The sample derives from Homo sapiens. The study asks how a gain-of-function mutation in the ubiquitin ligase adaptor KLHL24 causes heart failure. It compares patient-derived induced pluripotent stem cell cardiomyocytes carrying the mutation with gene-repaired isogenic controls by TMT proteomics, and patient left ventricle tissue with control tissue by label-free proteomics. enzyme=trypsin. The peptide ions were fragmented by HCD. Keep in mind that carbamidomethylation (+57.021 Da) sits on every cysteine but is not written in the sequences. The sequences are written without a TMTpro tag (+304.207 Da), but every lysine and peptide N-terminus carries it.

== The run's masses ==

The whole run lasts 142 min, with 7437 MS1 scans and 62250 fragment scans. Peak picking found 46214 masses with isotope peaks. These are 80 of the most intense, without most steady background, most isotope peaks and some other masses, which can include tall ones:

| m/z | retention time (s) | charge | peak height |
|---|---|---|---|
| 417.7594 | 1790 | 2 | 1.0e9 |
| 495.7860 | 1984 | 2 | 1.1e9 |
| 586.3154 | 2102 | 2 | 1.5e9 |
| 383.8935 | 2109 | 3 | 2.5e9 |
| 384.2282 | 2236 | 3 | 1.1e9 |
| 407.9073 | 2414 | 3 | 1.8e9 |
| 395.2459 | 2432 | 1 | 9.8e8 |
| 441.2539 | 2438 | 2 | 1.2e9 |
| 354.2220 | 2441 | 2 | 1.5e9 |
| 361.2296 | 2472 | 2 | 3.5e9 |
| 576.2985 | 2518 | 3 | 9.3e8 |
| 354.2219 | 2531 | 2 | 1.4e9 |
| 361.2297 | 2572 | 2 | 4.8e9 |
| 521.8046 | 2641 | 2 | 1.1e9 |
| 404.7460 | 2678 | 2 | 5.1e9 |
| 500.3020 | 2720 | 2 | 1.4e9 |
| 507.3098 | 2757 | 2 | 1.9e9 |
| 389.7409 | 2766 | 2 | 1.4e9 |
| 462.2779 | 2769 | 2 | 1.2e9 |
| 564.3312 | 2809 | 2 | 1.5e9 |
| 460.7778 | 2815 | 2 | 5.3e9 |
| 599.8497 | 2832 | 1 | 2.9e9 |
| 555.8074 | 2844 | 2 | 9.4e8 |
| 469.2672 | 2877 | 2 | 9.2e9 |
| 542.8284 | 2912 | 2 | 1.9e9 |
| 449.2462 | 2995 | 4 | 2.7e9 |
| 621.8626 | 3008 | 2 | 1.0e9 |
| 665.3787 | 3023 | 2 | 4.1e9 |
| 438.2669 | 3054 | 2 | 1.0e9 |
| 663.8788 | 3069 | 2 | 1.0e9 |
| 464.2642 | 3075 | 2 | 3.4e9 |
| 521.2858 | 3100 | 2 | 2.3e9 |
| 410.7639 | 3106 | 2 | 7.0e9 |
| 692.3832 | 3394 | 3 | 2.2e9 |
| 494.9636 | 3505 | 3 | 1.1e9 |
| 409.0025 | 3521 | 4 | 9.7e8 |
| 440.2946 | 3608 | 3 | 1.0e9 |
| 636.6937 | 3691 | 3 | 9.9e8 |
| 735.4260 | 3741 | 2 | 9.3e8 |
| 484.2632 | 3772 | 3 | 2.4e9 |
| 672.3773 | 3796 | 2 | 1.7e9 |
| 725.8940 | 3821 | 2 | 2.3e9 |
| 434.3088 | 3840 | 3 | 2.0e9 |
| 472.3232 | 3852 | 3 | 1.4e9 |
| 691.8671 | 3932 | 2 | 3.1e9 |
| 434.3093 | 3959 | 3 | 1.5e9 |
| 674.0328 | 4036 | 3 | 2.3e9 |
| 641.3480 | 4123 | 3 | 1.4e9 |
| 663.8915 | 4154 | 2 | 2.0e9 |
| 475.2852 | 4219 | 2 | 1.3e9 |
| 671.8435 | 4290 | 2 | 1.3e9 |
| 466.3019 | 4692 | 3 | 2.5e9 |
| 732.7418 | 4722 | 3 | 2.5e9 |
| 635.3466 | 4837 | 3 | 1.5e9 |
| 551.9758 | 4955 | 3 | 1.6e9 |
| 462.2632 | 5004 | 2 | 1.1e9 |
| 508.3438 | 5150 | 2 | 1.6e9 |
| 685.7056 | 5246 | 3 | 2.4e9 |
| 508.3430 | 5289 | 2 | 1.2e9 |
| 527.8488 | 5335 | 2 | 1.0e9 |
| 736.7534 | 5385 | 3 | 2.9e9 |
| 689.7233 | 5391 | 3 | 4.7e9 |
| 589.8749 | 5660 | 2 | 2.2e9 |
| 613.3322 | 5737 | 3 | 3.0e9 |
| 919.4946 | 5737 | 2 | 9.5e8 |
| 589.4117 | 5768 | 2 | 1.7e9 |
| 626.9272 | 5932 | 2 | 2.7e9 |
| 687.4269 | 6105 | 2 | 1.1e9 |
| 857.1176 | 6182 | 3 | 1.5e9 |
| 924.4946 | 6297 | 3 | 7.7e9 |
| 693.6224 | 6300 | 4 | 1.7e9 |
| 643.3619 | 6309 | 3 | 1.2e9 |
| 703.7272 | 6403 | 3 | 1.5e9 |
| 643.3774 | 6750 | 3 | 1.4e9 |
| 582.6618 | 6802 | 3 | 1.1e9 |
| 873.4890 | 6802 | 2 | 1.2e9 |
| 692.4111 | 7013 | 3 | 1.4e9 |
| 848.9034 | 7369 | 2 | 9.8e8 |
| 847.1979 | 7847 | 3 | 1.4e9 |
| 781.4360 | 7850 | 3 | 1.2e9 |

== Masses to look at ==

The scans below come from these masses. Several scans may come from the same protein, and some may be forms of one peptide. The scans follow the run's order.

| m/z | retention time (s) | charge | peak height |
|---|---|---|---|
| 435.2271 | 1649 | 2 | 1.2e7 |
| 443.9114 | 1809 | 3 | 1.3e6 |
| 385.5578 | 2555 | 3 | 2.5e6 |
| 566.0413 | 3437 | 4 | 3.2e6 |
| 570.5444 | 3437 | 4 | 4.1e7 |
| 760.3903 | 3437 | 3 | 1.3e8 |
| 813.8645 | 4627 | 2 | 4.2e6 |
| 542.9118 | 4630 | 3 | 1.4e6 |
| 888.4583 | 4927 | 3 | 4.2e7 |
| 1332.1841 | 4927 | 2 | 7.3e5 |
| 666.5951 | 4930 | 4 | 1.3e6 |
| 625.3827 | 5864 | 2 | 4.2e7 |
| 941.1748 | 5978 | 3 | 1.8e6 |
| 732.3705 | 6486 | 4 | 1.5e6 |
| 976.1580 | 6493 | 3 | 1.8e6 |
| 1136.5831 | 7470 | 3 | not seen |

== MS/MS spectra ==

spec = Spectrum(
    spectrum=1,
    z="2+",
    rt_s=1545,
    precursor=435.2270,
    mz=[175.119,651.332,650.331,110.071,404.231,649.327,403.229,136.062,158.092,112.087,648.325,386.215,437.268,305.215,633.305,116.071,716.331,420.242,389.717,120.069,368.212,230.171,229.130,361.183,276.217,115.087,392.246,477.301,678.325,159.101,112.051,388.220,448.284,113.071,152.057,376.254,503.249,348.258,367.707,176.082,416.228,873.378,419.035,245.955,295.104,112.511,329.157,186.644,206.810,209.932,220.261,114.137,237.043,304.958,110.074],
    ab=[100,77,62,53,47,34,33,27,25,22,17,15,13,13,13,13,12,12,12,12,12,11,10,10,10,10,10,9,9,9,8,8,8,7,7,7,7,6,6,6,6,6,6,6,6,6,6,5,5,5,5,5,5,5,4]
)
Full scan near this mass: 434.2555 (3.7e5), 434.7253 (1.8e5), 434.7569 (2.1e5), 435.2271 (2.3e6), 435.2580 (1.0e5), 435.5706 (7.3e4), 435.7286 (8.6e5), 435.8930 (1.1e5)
Candidate: no confident match

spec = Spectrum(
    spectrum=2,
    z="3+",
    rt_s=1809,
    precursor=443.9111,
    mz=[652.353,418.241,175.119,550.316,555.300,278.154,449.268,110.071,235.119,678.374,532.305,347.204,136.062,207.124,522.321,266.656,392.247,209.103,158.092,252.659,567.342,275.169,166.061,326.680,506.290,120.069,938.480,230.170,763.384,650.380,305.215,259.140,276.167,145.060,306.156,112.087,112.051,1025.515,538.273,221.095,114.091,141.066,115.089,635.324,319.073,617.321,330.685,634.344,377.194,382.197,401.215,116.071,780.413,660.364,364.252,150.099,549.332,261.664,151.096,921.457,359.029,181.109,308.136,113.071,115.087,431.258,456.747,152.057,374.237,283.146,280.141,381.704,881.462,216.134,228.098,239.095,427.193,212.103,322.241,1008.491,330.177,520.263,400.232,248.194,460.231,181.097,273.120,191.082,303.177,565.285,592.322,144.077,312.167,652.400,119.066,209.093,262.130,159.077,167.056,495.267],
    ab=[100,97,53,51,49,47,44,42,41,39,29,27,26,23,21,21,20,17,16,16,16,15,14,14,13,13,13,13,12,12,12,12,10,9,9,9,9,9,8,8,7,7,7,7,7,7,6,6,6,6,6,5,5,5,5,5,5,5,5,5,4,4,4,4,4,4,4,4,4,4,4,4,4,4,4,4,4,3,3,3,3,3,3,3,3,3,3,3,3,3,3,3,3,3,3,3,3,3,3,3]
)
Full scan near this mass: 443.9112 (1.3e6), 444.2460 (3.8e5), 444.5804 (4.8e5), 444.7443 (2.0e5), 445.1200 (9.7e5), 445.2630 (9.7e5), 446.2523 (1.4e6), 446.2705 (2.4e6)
Candidate: SGTQPHAATR
Confidence: secure, 99%
Source protein: Ras-responsive element-binding protein 1 (RREB1, Q92766)
Ions assigned:
175.119 y1
276.167 y2
347.204 y3
418.241 y4
555.300 y5
278.154 y5^2+
652.353 y6
326.680 y6^2+
780.413 y7
881.462 y8
938.480 y9
392.247 b1
449.268 b2
550.316 b3
678.374 b4
456.747 b6^2+
158.092 y1-17
259.140 y2-17
330.177 y3-17
400.232 y4-18
401.215 y4-17
538.273 y5-17
634.344 y6-18
635.324 y6-17
763.384 y7-17
381.704 y7-18^2+
382.197 y7-17^2+
921.457 y9-17
431.258 b2-18
532.305 b3-18
660.364 b4-18
364.252 a1
522.321 a3
650.380 a4
141.066 int. GT-18
159.077 int. GT
181.109 int. HA-28
207.124 int. PH-28
209.103 int. HA
235.119 int. PH
280.141 int. HAA
306.156 int. PHA
377.194 int. PHAA
110.071 H immonium
112.087 R-17 immonium
305.215 intact tag

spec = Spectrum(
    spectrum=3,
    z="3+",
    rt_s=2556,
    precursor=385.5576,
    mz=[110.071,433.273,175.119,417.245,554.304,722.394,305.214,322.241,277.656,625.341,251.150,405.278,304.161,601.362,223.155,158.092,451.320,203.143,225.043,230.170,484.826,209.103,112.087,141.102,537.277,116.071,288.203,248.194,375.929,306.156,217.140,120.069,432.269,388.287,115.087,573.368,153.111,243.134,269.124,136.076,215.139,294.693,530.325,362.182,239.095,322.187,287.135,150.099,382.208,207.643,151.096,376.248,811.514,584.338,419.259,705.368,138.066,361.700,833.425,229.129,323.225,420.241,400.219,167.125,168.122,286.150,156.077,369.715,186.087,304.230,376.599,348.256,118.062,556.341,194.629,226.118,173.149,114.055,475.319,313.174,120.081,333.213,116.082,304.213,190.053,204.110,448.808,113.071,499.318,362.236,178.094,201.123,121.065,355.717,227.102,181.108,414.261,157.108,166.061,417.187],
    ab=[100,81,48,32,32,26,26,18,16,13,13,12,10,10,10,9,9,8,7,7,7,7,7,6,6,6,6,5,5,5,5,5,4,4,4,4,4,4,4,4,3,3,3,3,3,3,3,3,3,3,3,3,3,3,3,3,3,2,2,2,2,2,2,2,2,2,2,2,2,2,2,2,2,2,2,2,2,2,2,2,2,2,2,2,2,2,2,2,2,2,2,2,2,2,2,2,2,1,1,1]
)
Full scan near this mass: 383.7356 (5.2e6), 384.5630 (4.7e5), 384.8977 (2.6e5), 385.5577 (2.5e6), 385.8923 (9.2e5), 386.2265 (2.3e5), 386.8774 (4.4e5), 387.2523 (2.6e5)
Candidate: QPAHLER
Confidence: secure, 99%
Source protein: BBSome complex member BBS7 (BBS7, Q8IWZ6)
Ions assigned:
175.119 y1
304.161 y2
417.245 y3
554.304 y4
277.656 y4^2+
625.341 y5
313.174 y5^2+
722.394 y6
361.700 y6^2+
433.273 b1
530.325 b2
601.362 b3
369.715 b4^2+
157.108 y1-18
158.092 y1-17
286.150 y2-18
287.135 y2-17
400.219 y3-17
537.277 y4-17
705.368 y6-17
584.338 b3-17
405.278 a1
573.368 a3
181.108 int. AH-28
209.103 int. AH
215.139 int. LE-28
223.155 int. HL-28
243.134 int. LE
251.150 int. HL
306.156 int. PAH
322.187 int. AHL
110.071 H immonium
112.087 R-17 immonium
305.214 intact tag

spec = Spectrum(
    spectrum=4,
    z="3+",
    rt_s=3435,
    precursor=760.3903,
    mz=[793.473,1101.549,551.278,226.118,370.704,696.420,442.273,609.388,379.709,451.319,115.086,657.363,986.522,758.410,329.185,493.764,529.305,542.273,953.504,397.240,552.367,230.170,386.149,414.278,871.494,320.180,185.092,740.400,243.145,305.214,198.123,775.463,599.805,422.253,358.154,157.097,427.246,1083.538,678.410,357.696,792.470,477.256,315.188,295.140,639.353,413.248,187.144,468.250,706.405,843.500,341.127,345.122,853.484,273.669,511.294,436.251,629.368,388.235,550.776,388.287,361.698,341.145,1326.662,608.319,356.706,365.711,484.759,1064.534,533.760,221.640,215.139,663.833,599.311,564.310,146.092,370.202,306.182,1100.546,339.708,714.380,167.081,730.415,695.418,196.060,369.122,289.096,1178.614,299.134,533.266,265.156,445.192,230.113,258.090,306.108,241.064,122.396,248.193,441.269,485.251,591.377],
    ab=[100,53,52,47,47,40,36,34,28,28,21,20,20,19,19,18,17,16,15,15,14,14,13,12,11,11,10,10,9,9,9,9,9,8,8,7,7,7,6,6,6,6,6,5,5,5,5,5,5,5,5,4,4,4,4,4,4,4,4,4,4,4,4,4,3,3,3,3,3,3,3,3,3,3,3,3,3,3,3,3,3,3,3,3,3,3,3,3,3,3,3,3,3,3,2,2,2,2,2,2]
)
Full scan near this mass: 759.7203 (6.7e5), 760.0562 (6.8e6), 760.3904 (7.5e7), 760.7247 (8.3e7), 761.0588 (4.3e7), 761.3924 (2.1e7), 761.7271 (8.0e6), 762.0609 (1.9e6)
Candidate: HSQTIDDPQCPSGTK
Confidence: secure, 99%
Source protein: Collagen alpha-1(IV) chain (COL4A1, P02462)
Ions assigned:
451.319 y1
552.367 y2
609.388 y3
696.420 y4
793.473 y5
397.240 y5^2+
953.504 y6
477.256 y6^2+
1178.614 y8
442.273 b1
221.640 b1^2+
529.305 b2
265.156 b2^2+
657.363 b3
329.185 b3^2+
758.410 b4
379.709 b4^2+
871.494 b5
436.251 b5^2+
986.522 b6
493.764 b6^2+
1101.549 b7
551.278 b7^2+
599.805 b8^2+
1326.662 b9
663.833 b9^2+
591.377 y3-18
678.410 y4-18
339.708 y4-18^2+
775.463 y5-18
388.235 y5-18^2+
468.250 y6-18^2+
1064.534 y7-17
511.294 b2-18
639.353 b3-18
320.180 b3-18^2+
740.400 b4-18
370.704 b4-18^2+
853.484 b5-18
427.246 b5-18^2+
484.759 b6-18^2+
485.251 b6-17^2+
1083.538 b7-18
542.273 b7-18^2+
414.278 a1
629.368 a3
730.415 a4
843.500 a5
157.097 int. PS-28
167.081 int. PS-18
185.092 int. PS
187.144 int. TI-28
198.123 int. PQ-28
215.139 int. TI
226.118 int. PQ
230.113 int. QT
258.090 int. CP
289.096 int. QC
341.145 int. DPQ
345.122 int. CPS
386.149 int. PQC
445.192 int. TIDD
305.214 intact tag

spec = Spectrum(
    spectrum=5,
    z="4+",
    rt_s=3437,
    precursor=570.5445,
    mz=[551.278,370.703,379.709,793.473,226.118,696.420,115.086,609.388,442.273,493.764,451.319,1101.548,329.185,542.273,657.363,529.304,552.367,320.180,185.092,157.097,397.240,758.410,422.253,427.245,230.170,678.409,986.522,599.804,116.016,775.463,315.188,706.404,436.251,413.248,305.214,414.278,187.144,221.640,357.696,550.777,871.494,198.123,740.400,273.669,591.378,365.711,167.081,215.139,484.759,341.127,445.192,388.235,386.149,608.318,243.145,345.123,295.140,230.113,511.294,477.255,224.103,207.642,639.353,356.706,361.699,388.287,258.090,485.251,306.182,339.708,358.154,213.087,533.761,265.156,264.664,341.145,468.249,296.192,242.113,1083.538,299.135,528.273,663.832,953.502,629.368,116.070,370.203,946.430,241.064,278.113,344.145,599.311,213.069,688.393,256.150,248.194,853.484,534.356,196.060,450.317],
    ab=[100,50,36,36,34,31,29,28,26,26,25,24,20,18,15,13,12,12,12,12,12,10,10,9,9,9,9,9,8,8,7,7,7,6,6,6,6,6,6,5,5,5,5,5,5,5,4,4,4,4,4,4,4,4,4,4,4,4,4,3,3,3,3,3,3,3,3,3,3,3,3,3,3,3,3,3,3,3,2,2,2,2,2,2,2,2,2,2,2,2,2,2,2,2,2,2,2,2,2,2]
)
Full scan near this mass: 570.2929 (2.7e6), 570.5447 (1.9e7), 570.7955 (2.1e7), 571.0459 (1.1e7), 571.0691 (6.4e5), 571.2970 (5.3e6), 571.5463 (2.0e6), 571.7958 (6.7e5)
The same neutral mass as scan 4, in a different charge state and at about the same time. The peaks in common include that scan's y1, y2, y3, y4, y5, y5^2+, y6 and y6^2+.
Candidate: HSQTIDDPQCPSGTK
Confidence: secure, 99%
Source protein: Collagen alpha-1(IV) chain (COL4A1, P02462)
Ions assigned:
451.319 y1
552.367 y2
609.388 y3
696.420 y4
793.473 y5
397.240 y5^2+
953.502 y6
477.255 y6^2+
442.273 b1
221.640 b1^2+
529.304 b2
265.156 b2^2+
657.363 b3
329.185 b3^2+
758.410 b4
379.709 b4^2+
871.494 b5
436.251 b5^2+
986.522 b6
493.764 b6^2+
1101.548 b7
551.278 b7^2+
599.804 b8^2+
663.832 b9^2+
534.356 y2-18
591.378 y3-18
296.192 y3-18^2+
678.409 y4-18
339.708 y4-18^2+
775.463 y5-18
388.235 y5-18^2+
468.249 y6-18^2+
511.294 b2-18
256.150 b2-18^2+
639.353 b3-18
320.180 b3-18^2+
740.400 b4-18
370.703 b4-18^2+
853.484 b5-18
427.245 b5-18^2+
484.759 b6-18^2+
485.251 b6-17^2+
1083.538 b7-18
542.273 b7-18^2+
414.278 a1
629.368 a3
157.097 int. PS-28
167.081 int. PS-18
185.092 int. PS
187.144 int. TI-28
198.123 int. PQ-28
213.087 int. DP
215.139 int. TI
224.103 int. PSG-18
226.118 int. PQ
230.113 int. QT
242.113 int. PSG
258.090 int. CP
341.145 int. DPQ
344.145 int. IDD
345.123 int. CPS
386.149 int. PQC
445.192 int. TIDD
305.214 intact tag

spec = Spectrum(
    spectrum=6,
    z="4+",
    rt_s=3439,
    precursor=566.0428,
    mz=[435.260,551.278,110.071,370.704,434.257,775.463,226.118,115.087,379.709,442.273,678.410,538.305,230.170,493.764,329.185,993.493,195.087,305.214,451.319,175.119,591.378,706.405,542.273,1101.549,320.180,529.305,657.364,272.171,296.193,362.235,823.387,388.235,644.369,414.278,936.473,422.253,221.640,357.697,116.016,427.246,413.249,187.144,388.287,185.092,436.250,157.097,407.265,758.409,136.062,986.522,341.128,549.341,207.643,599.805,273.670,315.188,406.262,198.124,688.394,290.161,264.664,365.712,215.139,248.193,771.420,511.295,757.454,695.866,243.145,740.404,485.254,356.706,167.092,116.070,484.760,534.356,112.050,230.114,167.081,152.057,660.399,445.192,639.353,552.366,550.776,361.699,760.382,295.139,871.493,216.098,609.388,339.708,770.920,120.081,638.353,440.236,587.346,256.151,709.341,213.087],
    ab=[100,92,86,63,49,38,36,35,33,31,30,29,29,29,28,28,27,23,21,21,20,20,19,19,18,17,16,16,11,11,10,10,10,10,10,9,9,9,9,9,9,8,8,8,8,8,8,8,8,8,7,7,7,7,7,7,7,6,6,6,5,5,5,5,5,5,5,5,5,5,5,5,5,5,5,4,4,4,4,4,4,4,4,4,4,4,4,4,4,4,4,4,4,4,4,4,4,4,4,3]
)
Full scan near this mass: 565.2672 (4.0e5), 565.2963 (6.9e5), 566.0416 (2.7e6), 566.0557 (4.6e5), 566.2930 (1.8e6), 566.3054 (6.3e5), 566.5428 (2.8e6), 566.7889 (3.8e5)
Candidate: no peptide assigned

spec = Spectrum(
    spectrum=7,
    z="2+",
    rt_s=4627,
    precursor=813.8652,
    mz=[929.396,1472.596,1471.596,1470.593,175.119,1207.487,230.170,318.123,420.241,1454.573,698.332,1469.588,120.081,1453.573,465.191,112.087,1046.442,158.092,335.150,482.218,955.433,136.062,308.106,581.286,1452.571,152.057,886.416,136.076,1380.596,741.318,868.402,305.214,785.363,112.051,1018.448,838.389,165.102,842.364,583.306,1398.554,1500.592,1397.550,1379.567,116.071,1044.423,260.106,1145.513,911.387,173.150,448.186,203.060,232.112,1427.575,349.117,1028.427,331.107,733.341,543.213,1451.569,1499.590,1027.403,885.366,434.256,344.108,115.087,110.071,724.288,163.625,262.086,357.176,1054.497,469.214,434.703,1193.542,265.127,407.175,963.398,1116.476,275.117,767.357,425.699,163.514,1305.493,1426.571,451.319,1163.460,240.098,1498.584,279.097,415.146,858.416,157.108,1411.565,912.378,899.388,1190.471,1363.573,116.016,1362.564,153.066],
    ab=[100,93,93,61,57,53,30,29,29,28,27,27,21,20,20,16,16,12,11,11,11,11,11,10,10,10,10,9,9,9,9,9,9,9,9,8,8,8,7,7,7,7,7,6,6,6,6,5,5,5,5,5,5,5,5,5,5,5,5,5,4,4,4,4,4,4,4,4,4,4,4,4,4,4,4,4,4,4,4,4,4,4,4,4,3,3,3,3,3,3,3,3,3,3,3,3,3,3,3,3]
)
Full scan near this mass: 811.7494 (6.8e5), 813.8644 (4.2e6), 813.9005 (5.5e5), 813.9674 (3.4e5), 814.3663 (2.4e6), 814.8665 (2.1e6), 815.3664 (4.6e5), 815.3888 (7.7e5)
Candidate: DYDSTCVFCR
Confidence: secure, 99%
Source protein: Adenosine 5'-monophosphoramidase HINT3 (HINT3, Q9NQE9)
Ions assigned:
175.119 y1
335.150 y2
482.218 y3
581.286 y4
741.318 y5
842.364 y6
929.396 y7
1044.423 y8
1207.487 y9
420.241 b1
583.306 b2
698.332 b3
785.363 b4
886.416 b5
1046.442 b6
1145.513 b7
157.108 y1-18
158.092 y1-17
318.123 y2-17
465.191 y3-17
724.288 y5-17
911.387 y7-18
912.378 y7-17
1027.403 y8-17
767.357 b4-18
868.402 b5-18
1028.427 b6-18
858.416 a5
1018.448 a6
232.112 int. CV-28
260.106 int. CV
262.086 int. TC
279.097 int. YD
308.106 int. FC
331.107 int. STC-18
349.117 int. STC
407.175 int. CVF
448.186 int. STCV
112.087 R-17 immonium
120.081 F immonium
136.076 Y immonium
305.214 intact tag

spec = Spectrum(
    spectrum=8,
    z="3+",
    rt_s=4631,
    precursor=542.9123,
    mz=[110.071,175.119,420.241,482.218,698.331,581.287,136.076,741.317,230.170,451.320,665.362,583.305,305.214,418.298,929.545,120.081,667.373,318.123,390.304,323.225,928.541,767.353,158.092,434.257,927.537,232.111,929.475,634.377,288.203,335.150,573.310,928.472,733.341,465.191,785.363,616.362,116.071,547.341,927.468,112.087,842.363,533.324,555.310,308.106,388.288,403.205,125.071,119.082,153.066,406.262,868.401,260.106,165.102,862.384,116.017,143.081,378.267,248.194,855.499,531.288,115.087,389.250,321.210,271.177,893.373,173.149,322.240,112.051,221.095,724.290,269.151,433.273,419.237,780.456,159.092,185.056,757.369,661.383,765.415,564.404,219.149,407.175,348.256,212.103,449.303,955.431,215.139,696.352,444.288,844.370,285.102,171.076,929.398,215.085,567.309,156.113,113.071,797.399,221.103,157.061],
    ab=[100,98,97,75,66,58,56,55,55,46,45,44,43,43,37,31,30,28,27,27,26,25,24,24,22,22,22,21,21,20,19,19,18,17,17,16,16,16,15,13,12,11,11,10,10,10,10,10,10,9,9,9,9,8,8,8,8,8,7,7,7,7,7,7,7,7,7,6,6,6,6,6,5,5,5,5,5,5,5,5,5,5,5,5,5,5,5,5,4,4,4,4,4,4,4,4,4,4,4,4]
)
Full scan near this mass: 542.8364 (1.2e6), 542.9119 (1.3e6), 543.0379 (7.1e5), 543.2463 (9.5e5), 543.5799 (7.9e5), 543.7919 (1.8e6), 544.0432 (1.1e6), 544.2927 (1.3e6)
The same neutral mass as scan 7, at another charge and at about the same time. The peaks in common include that scan's b4, y1, y2, y3, y4, y5, y6 and y7.
Candidate: DYDSTCVFCR
Confidence: secure, 99%
Source protein: Adenosine 5'-monophosphoramidase HINT3 (HINT3, Q9NQE9)
Ions assigned:
175.119 y1
335.150 y2
482.218 y3
581.287 y4
741.317 y5
842.363 y6
929.398 y7
420.241 b1
583.305 b2
698.331 b3
785.363 b4
158.092 y1-17
318.123 y2-17
465.191 y3-17
724.290 y5-17
767.353 b4-18
868.401 b5-18
555.310 a2
757.369 a4
232.111 int. CV-28
260.106 int. CV
308.106 int. FC
407.175 int. CVF
112.087 R-17 immonium
120.081 F immonium
136.076 Y immonium
305.214 intact tag

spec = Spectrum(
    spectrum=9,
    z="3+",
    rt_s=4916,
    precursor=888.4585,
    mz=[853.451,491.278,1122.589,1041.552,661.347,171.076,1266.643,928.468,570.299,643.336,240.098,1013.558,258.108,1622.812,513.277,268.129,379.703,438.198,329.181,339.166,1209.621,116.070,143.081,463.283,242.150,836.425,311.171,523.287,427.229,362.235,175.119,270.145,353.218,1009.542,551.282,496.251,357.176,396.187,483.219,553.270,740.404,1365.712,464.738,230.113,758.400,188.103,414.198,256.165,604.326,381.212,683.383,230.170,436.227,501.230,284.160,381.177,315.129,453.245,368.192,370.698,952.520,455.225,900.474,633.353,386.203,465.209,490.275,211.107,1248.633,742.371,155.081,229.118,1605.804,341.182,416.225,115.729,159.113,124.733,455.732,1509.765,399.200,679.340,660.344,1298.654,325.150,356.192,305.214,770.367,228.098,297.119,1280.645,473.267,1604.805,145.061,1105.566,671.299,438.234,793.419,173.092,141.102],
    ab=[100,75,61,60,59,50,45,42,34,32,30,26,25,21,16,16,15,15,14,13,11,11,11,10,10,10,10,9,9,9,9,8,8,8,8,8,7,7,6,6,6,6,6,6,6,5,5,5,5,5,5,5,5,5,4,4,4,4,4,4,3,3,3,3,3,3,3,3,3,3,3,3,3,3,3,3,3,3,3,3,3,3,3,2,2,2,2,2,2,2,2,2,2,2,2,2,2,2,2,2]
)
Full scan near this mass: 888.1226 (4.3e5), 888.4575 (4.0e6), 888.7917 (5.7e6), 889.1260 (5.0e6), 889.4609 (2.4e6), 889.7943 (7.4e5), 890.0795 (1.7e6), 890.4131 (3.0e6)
Candidate: GEP[+15.9949]GPP[+15.9949]GLP[+15.9949]GSVGSP[+15.9949]GVP[+15.9949]GIGPP[+15.9949]GAR
Confidence: favoured, 75%
Source protein: Collagen alpha-1(IV) chain (COL4A1, P02462), if the peptide is right
Ions assigned:
175.119 y1
416.225 y4
513.277 y5
570.299 y6
683.383 y7
740.404 y8
853.451 y9
427.229 y9^2+
952.520 y10
1009.542 y11
1122.589 y12
1209.621 y13
1266.643 y14
1365.712 y15
1509.765 y17
1622.812 y18
362.235 b1
491.278 b2
604.326 b3
661.347 b4
758.400 b5
928.468 b7
1041.552 b8
1298.654 b11
399.200 y4-17
496.251 y5-17
553.270 y6-17
836.425 y9-17
1105.566 y12-17
1248.633 y14-18
1604.805 y18-18
473.267 b2-18
643.336 b4-18
1280.645 b11-18
463.283 a2
633.353 a4
900.474 a7
1013.558 a8
143.081 int. P[+15.9949]G-28
145.061 int. GS
155.081 int. GP
171.076 int. P[+15.9949]G
211.107 int. PP[+15.9949]
240.098 int. P[+15.9949]GS-18
258.108 int. P[+15.9949]GS
268.129 int. P[+15.9949]GP
270.145 int. P[+15.9949]GV
284.160 int. P[+15.9949]GL
315.129 int. GSP[+15.9949]G
325.150 int. GPP[+15.9949]G
339.166 int. PP[+15.9949]GA
341.182 int. GLP[+15.9949]G
357.176 int. P[+15.9949]GSV
381.177 int. P[+15.9949]GPP[+15.9949]
381.212 int. PP[+15.9949]GL
414.198 int. P[+15.9949]GSVG
438.198 int. P[+15.9949]GPP[+15.9949]G
438.234 int. P[+15.9949]GIGP
501.230 int. P[+15.9949]GSVGS
551.282 int. P[+15.9949]GPP[+15.9949]GL
305.214 intact tag
1605.804 y18-18 iso1

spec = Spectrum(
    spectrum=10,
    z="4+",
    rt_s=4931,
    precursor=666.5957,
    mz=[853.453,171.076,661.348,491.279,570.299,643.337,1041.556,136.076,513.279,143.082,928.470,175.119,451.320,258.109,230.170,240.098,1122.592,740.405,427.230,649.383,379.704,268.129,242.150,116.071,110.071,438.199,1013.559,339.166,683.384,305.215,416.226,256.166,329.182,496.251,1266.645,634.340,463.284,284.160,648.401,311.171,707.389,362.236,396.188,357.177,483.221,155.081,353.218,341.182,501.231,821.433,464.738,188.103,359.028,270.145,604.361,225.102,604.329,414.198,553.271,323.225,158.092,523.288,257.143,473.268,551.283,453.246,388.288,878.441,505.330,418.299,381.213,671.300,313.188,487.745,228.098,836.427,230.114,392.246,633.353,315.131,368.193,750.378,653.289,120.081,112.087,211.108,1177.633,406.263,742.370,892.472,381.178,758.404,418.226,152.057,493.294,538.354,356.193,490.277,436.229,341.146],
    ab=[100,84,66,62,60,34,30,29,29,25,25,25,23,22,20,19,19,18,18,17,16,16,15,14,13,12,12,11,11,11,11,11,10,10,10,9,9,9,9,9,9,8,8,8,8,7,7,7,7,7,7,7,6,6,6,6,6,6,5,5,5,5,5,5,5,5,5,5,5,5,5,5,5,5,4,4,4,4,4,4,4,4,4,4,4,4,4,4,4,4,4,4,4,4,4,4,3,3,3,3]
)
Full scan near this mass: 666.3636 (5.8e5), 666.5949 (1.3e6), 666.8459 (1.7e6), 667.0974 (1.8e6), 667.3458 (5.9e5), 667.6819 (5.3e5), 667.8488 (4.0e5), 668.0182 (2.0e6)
Candidate: GEP[+15.9949]GPP[+15.9949]GLP[+15.9949]GSVGSP[+15.9949]GVP[+15.9949]GIGPP[+15.9949]GAR
Confidence: favoured, 75%
Source protein: Collagen alpha-1(IV) chain (COL4A1, P02462), if the peptide is right
Ions assigned:
175.119 y1
416.226 y4
513.279 y5
257.143 y5^2+
570.299 y6
683.384 y7
740.405 y8
853.453 y9
427.230 y9^2+
1122.592 y12
1266.645 y14
362.236 b1
491.279 b2
604.329 b3
661.348 b4
758.404 b5
928.470 b7
1041.556 b8
158.092 y1-17
496.251 y5-17
553.271 y6-17
836.427 y9-17
473.268 b2-18
643.337 b4-18
463.284 a2
633.353 a4
1013.559 a8
143.082 int. P[+15.9949]G-28
155.081 int. GP
171.076 int. P[+15.9949]G
211.108 int. PP[+15.9949]
240.098 int. P[+15.9949]GS-18
258.109 int. P[+15.9949]GS
268.129 int. P[+15.9949]GP
270.145 int. P[+15.9949]GV
284.160 int. P[+15.9949]GL
315.131 int. GSP[+15.9949]G
339.166 int. PP[+15.9949]GA
341.182 int. GLP[+15.9949]G
357.177 int. P[+15.9949]GSV
381.178 int. P[+15.9949]GPP[+15.9949]
381.213 int. PP[+15.9949]GL
414.198 int. P[+15.9949]GSVG
438.199 int. P[+15.9949]GPP[+15.9949]G
501.231 int. P[+15.9949]GSVGS
551.283 int. P[+15.9949]GPP[+15.9949]GL
112.087 R-17 immonium
305.215 intact tag

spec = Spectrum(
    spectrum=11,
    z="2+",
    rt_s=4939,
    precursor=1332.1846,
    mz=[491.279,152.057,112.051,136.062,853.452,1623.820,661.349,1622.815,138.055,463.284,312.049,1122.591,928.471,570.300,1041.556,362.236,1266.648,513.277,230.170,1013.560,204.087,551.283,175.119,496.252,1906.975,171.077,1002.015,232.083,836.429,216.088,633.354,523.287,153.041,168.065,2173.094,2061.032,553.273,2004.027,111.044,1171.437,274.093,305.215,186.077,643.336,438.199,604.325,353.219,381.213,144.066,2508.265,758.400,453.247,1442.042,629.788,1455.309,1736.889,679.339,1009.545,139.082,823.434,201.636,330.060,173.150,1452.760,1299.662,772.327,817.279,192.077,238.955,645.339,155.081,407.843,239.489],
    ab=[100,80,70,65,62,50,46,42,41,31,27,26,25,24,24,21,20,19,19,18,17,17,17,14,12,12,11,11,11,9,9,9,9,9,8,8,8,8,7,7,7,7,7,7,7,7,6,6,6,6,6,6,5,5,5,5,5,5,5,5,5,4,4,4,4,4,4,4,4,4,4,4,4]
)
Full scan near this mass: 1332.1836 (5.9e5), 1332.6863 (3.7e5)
Candidate: GEP[+15.9949]GPP[+15.9949]GLP[+15.9949]GSVGSP[+15.9949]GVP[+15.9949]GIGPP[+15.9949]GAR
Confidence: favoured, 70%
Source protein: Collagen alpha-1(IV) chain (COL4A1, P02462), if the peptide is right
Ions assigned:
175.119 y1
513.277 y5
570.300 y6
853.452 y9
1009.545 y11
1122.591 y12
1266.648 y14
1622.815 y18
1002.015 y22^2+
2173.094 y24
362.236 b1
491.279 b2
604.325 b3
661.349 b4
758.400 b5
928.471 b7
1041.556 b8
496.252 y5-17
553.273 y6-17
836.429 y9-17
643.336 b4-18
463.284 a2
633.354 a4
1013.560 a8
155.081 int. GP
171.077 int. P[+15.9949]G
381.213 int. PP[+15.9949]GL
438.199 int. P[+15.9949]GPP[+15.9949]G
551.283 int. P[+15.9949]GPP[+15.9949]GL
305.215 intact tag
1623.820 y18 iso1

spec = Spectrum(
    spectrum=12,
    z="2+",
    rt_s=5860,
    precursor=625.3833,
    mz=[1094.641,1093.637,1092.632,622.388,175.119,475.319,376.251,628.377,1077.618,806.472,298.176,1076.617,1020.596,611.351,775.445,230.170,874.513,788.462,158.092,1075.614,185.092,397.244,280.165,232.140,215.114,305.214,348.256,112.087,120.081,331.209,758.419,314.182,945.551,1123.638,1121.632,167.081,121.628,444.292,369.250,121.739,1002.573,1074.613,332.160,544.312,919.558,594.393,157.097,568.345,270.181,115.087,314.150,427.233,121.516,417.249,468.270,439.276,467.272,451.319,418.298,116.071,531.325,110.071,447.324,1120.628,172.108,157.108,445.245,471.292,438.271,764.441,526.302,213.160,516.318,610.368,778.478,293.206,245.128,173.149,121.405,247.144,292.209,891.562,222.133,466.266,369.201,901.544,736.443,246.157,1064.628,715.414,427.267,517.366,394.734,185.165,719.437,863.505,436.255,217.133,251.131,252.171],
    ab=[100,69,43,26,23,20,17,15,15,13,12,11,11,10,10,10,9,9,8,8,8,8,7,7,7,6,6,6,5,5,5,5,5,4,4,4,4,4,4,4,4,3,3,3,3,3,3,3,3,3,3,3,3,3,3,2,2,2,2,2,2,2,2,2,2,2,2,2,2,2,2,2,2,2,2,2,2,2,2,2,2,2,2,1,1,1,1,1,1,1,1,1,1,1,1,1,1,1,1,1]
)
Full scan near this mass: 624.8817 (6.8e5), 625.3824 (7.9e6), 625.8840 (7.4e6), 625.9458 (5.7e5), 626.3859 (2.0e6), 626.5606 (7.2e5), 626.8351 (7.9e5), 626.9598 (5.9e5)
Candidate: not identified

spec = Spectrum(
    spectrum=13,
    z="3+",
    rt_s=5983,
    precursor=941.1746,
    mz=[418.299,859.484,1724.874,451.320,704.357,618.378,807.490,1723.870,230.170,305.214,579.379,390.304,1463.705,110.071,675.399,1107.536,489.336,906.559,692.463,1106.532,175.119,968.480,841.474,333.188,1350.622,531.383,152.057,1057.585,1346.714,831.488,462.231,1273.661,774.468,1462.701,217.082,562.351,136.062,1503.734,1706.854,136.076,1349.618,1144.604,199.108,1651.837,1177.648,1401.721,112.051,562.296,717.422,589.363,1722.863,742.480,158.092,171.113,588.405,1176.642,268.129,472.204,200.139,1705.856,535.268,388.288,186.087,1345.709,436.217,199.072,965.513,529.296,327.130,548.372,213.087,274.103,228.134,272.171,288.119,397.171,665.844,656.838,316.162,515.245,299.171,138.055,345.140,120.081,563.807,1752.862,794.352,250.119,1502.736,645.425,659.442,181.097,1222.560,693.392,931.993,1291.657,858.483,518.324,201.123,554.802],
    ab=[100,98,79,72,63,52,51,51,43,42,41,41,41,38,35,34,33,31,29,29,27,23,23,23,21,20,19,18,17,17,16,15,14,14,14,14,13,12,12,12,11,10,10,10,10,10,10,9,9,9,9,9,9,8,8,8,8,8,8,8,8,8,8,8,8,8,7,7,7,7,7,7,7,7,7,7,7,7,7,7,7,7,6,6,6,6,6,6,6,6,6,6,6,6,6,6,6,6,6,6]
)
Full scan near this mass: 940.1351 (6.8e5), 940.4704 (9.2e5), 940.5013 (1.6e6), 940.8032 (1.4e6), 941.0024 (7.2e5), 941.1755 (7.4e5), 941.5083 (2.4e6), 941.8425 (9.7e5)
Candidate: IAEGPSPTSEGASEANLVDLQK
Confidence: secure, 99%
Source protein: Dual specificity mitogen-activated protein kinase kinase 2 (MAP2K2, P36507)
Ions assigned:
451.320 y1
579.379 y2
692.463 y3
807.490 y4
906.559 y5
418.299 b1
489.336 b2
618.378 b3
675.399 b4
859.484 b6
1057.585 b8
1273.661 b10
1401.721 b12
562.351 y2-17
841.474 b6-18
390.304 a1
831.488 a6
274.103 int. SEG
288.119 int. ASE
299.171 int. ANL
345.140 int. SEGA
472.204 int. PTSEG
305.214 intact tag

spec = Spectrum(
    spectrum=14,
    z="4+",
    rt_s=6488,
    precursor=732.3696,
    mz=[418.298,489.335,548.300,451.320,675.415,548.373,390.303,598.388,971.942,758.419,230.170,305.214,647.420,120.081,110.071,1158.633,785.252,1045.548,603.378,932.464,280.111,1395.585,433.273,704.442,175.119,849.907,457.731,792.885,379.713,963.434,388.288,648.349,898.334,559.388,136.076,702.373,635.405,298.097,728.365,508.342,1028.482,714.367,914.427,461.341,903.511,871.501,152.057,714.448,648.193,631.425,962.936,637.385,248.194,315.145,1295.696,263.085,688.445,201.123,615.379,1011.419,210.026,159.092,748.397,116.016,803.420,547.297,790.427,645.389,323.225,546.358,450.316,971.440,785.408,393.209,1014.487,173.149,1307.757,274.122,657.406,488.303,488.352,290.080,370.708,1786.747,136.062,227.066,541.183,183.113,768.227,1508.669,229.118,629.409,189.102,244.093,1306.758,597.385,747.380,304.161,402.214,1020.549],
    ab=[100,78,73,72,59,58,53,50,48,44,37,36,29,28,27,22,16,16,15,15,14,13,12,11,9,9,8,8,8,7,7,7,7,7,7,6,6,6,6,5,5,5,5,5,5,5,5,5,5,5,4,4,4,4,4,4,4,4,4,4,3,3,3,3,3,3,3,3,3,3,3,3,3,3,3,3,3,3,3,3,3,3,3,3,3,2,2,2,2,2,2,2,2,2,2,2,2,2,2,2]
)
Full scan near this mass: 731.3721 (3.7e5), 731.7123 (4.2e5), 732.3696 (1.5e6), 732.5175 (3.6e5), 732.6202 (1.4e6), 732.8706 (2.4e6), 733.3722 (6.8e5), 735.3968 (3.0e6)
Candidate: QDPGTELLHCENEDLICFK
Confidence: secure, 99%
Source protein: Adenosine 5'-monophosphoramidase HINT3 (HINT3, Q9NQE9)
Ions assigned:
451.320 y1
598.388 y2
758.419 y3
379.713 y3^2+
871.501 y4
433.273 b1
548.300 b2
702.373 b4
803.420 b5
932.464 b6
1045.548 b7
1158.633 b8
1295.696 b9
648.349 b9^2+
728.365 b10^2+
792.885 b11^2+
849.907 b12^2+
914.427 b13^2+
971.942 b14^2+
1028.482 b15^2+
785.408 b5-18
962.936 b14-18^2+
963.434 b14-17^2+
541.183 int. HCEN
110.071 H immonium
120.081 F immonium
305.214 intact tag

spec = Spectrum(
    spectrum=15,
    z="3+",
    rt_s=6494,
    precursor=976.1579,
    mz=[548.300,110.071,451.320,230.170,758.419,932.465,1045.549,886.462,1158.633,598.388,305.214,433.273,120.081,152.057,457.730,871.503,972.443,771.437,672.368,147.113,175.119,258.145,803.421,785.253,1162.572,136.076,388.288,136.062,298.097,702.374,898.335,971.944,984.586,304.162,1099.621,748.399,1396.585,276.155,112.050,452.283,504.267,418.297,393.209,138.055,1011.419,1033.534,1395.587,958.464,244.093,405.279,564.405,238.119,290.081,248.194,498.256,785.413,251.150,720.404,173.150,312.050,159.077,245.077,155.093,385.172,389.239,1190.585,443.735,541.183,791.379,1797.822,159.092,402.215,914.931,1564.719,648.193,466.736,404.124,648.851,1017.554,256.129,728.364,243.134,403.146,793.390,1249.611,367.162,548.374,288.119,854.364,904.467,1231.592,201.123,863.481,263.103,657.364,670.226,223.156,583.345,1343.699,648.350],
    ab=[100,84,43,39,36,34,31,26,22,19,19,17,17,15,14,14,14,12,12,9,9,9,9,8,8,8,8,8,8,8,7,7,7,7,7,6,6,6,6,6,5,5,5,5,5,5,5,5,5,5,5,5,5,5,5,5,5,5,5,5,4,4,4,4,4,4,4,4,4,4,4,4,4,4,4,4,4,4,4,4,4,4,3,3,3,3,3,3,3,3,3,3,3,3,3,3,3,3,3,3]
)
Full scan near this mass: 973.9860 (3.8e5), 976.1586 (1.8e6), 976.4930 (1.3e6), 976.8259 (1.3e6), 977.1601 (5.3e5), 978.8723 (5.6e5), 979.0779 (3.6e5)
The same neutral mass as scan 14, in a different charge state and at about the same time. The peaks in common include that scan's b8, b9^2+, b10^2+, b14^2+, y1, y2, y3 and y4.
Candidate: QDPGTELLHCENEDLICFK
Confidence: secure, 99%
Source protein: Adenosine 5'-monophosphoramidase HINT3 (HINT3, Q9NQE9)
Ions assigned:
451.320 y1
598.388 y2
758.419 y3
871.503 y4
984.586 y5
1099.621 y6
433.273 b1
548.300 b2
702.374 b4
803.421 b5
932.465 b6
1045.549 b7
1158.633 b8
648.350 b9^2+
728.364 b10^2+
971.944 b14^2+
785.413 b5-18
405.279 a1
904.467 a6
1017.554 a7
159.077 int. GT
223.156 int. LH-28
238.119 int. PGT-18
243.134 int. EL
244.093 int. EN
245.077 int. ED
251.150 int. LH
256.129 int. PGT
288.119 int. GTE
290.081 int. CE
298.097 int. HC
385.172 int. PGTE
404.124 int. CEN
498.256 int. PGTEL
541.183 int. HCEN
110.071 H immonium
120.081 F immonium
305.214 intact tag
648.851 b9^2+ iso1
972.443 b14^2+ iso1

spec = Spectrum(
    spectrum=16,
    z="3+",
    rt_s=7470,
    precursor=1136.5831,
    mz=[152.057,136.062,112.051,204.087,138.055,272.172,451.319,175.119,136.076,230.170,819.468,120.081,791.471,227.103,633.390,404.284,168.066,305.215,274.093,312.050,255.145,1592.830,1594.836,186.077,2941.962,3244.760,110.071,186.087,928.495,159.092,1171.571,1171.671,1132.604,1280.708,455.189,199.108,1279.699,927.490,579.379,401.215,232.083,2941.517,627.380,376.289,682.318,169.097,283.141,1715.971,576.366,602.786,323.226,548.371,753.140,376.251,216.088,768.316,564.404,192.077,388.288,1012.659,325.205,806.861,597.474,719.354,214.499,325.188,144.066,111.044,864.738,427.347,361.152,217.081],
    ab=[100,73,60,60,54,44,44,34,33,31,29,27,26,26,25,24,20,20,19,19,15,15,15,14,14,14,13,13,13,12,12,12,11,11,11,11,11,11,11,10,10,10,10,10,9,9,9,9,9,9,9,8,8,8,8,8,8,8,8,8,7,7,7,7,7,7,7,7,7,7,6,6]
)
Candidate: VTAGWPSEPGQGDLNPESPAALGQDLLEPR picked at isotope +2
Confidence: probable, 90%
Source protein: Ras-responsive element-binding protein 1 (RREB1, Q92766)
Ions assigned:
175.119 y1
272.172 y2
401.215 y3
627.380 y5
927.490 y8
1279.699 y12
1592.830 y15
404.284 b1
576.366 b3
633.390 b4
819.468 b5
1132.604 b8
255.145 y2-17
376.289 a1
548.371 a3
791.471 a5
283.141 int. PGQ
325.188 int. LNP
455.189 int. PGQGD
159.092 W immonium
305.215 intact tag
928.495 y8 iso1
1280.708 y12 iso1

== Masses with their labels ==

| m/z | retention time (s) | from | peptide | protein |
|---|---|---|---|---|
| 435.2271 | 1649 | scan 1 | unknown | - |
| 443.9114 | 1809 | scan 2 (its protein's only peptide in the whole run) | SGTQPHAATR | RREB1 (rests on one peptide) |
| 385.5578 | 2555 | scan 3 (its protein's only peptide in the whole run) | QPAHLER | BBS7 (rests on one peptide) |
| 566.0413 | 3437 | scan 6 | unknown | - |
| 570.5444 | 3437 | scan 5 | HSQTIDDPQCPSGTK | COL4A1 |
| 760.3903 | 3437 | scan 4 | HSQTIDDPQCPSGTK | COL4A1 |
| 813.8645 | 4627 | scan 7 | DYDSTCVFCR | HINT3 |
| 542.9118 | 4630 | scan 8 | DYDSTCVFCR | HINT3 |
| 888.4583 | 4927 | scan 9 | GEP[+15.9949]GPP[+15.9949]GLP[+15.9949]GSVGSP[+15.9949]GVP[+15.9949]GIGPP[+15.9949]GAR (uncertain) | COL4A1, if the peptide is right |
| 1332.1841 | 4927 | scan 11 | GEP[+15.9949]GPP[+15.9949]GLP[+15.9949]GSVGSP[+15.9949]GVP[+15.9949]GIGPP[+15.9949]GAR (uncertain) | COL4A1, if the peptide is right |
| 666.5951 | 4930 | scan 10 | GEP[+15.9949]GPP[+15.9949]GLP[+15.9949]GSVGSP[+15.9949]GVP[+15.9949]GIGPP[+15.9949]GAR (uncertain) | COL4A1, if the peptide is right |
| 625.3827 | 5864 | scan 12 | unknown | - |
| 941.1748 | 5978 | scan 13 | IAEGPSPTSEGASEANLVDLQK | MAP2K2 |
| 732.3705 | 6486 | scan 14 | QDPGTELLHCENEDLICFK | HINT3 |
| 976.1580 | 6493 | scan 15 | QDPGTELLHCENEDLICFK | HINT3 |
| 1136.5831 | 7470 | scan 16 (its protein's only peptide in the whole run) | VTAGWPSEPGQGDLNPESPAALGQDLLEPR picked at isotope +2 | RREB1 (rests on one peptide) |

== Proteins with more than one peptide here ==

- Scans 2 and 16: 2 peptides of Ras-responsive element-binding protein 1 (RREB1, Q92766). These scans cover residues 567-576 and 1636-1665 of its 1687 residues.
- Scans 7, 8, 14 and 15: 2 peptides of Adenosine 5'-monophosphoramidase HINT3 (HINT3, Q9NQE9). These scans cover residues 43-52 and 57-75 of its 182 residues.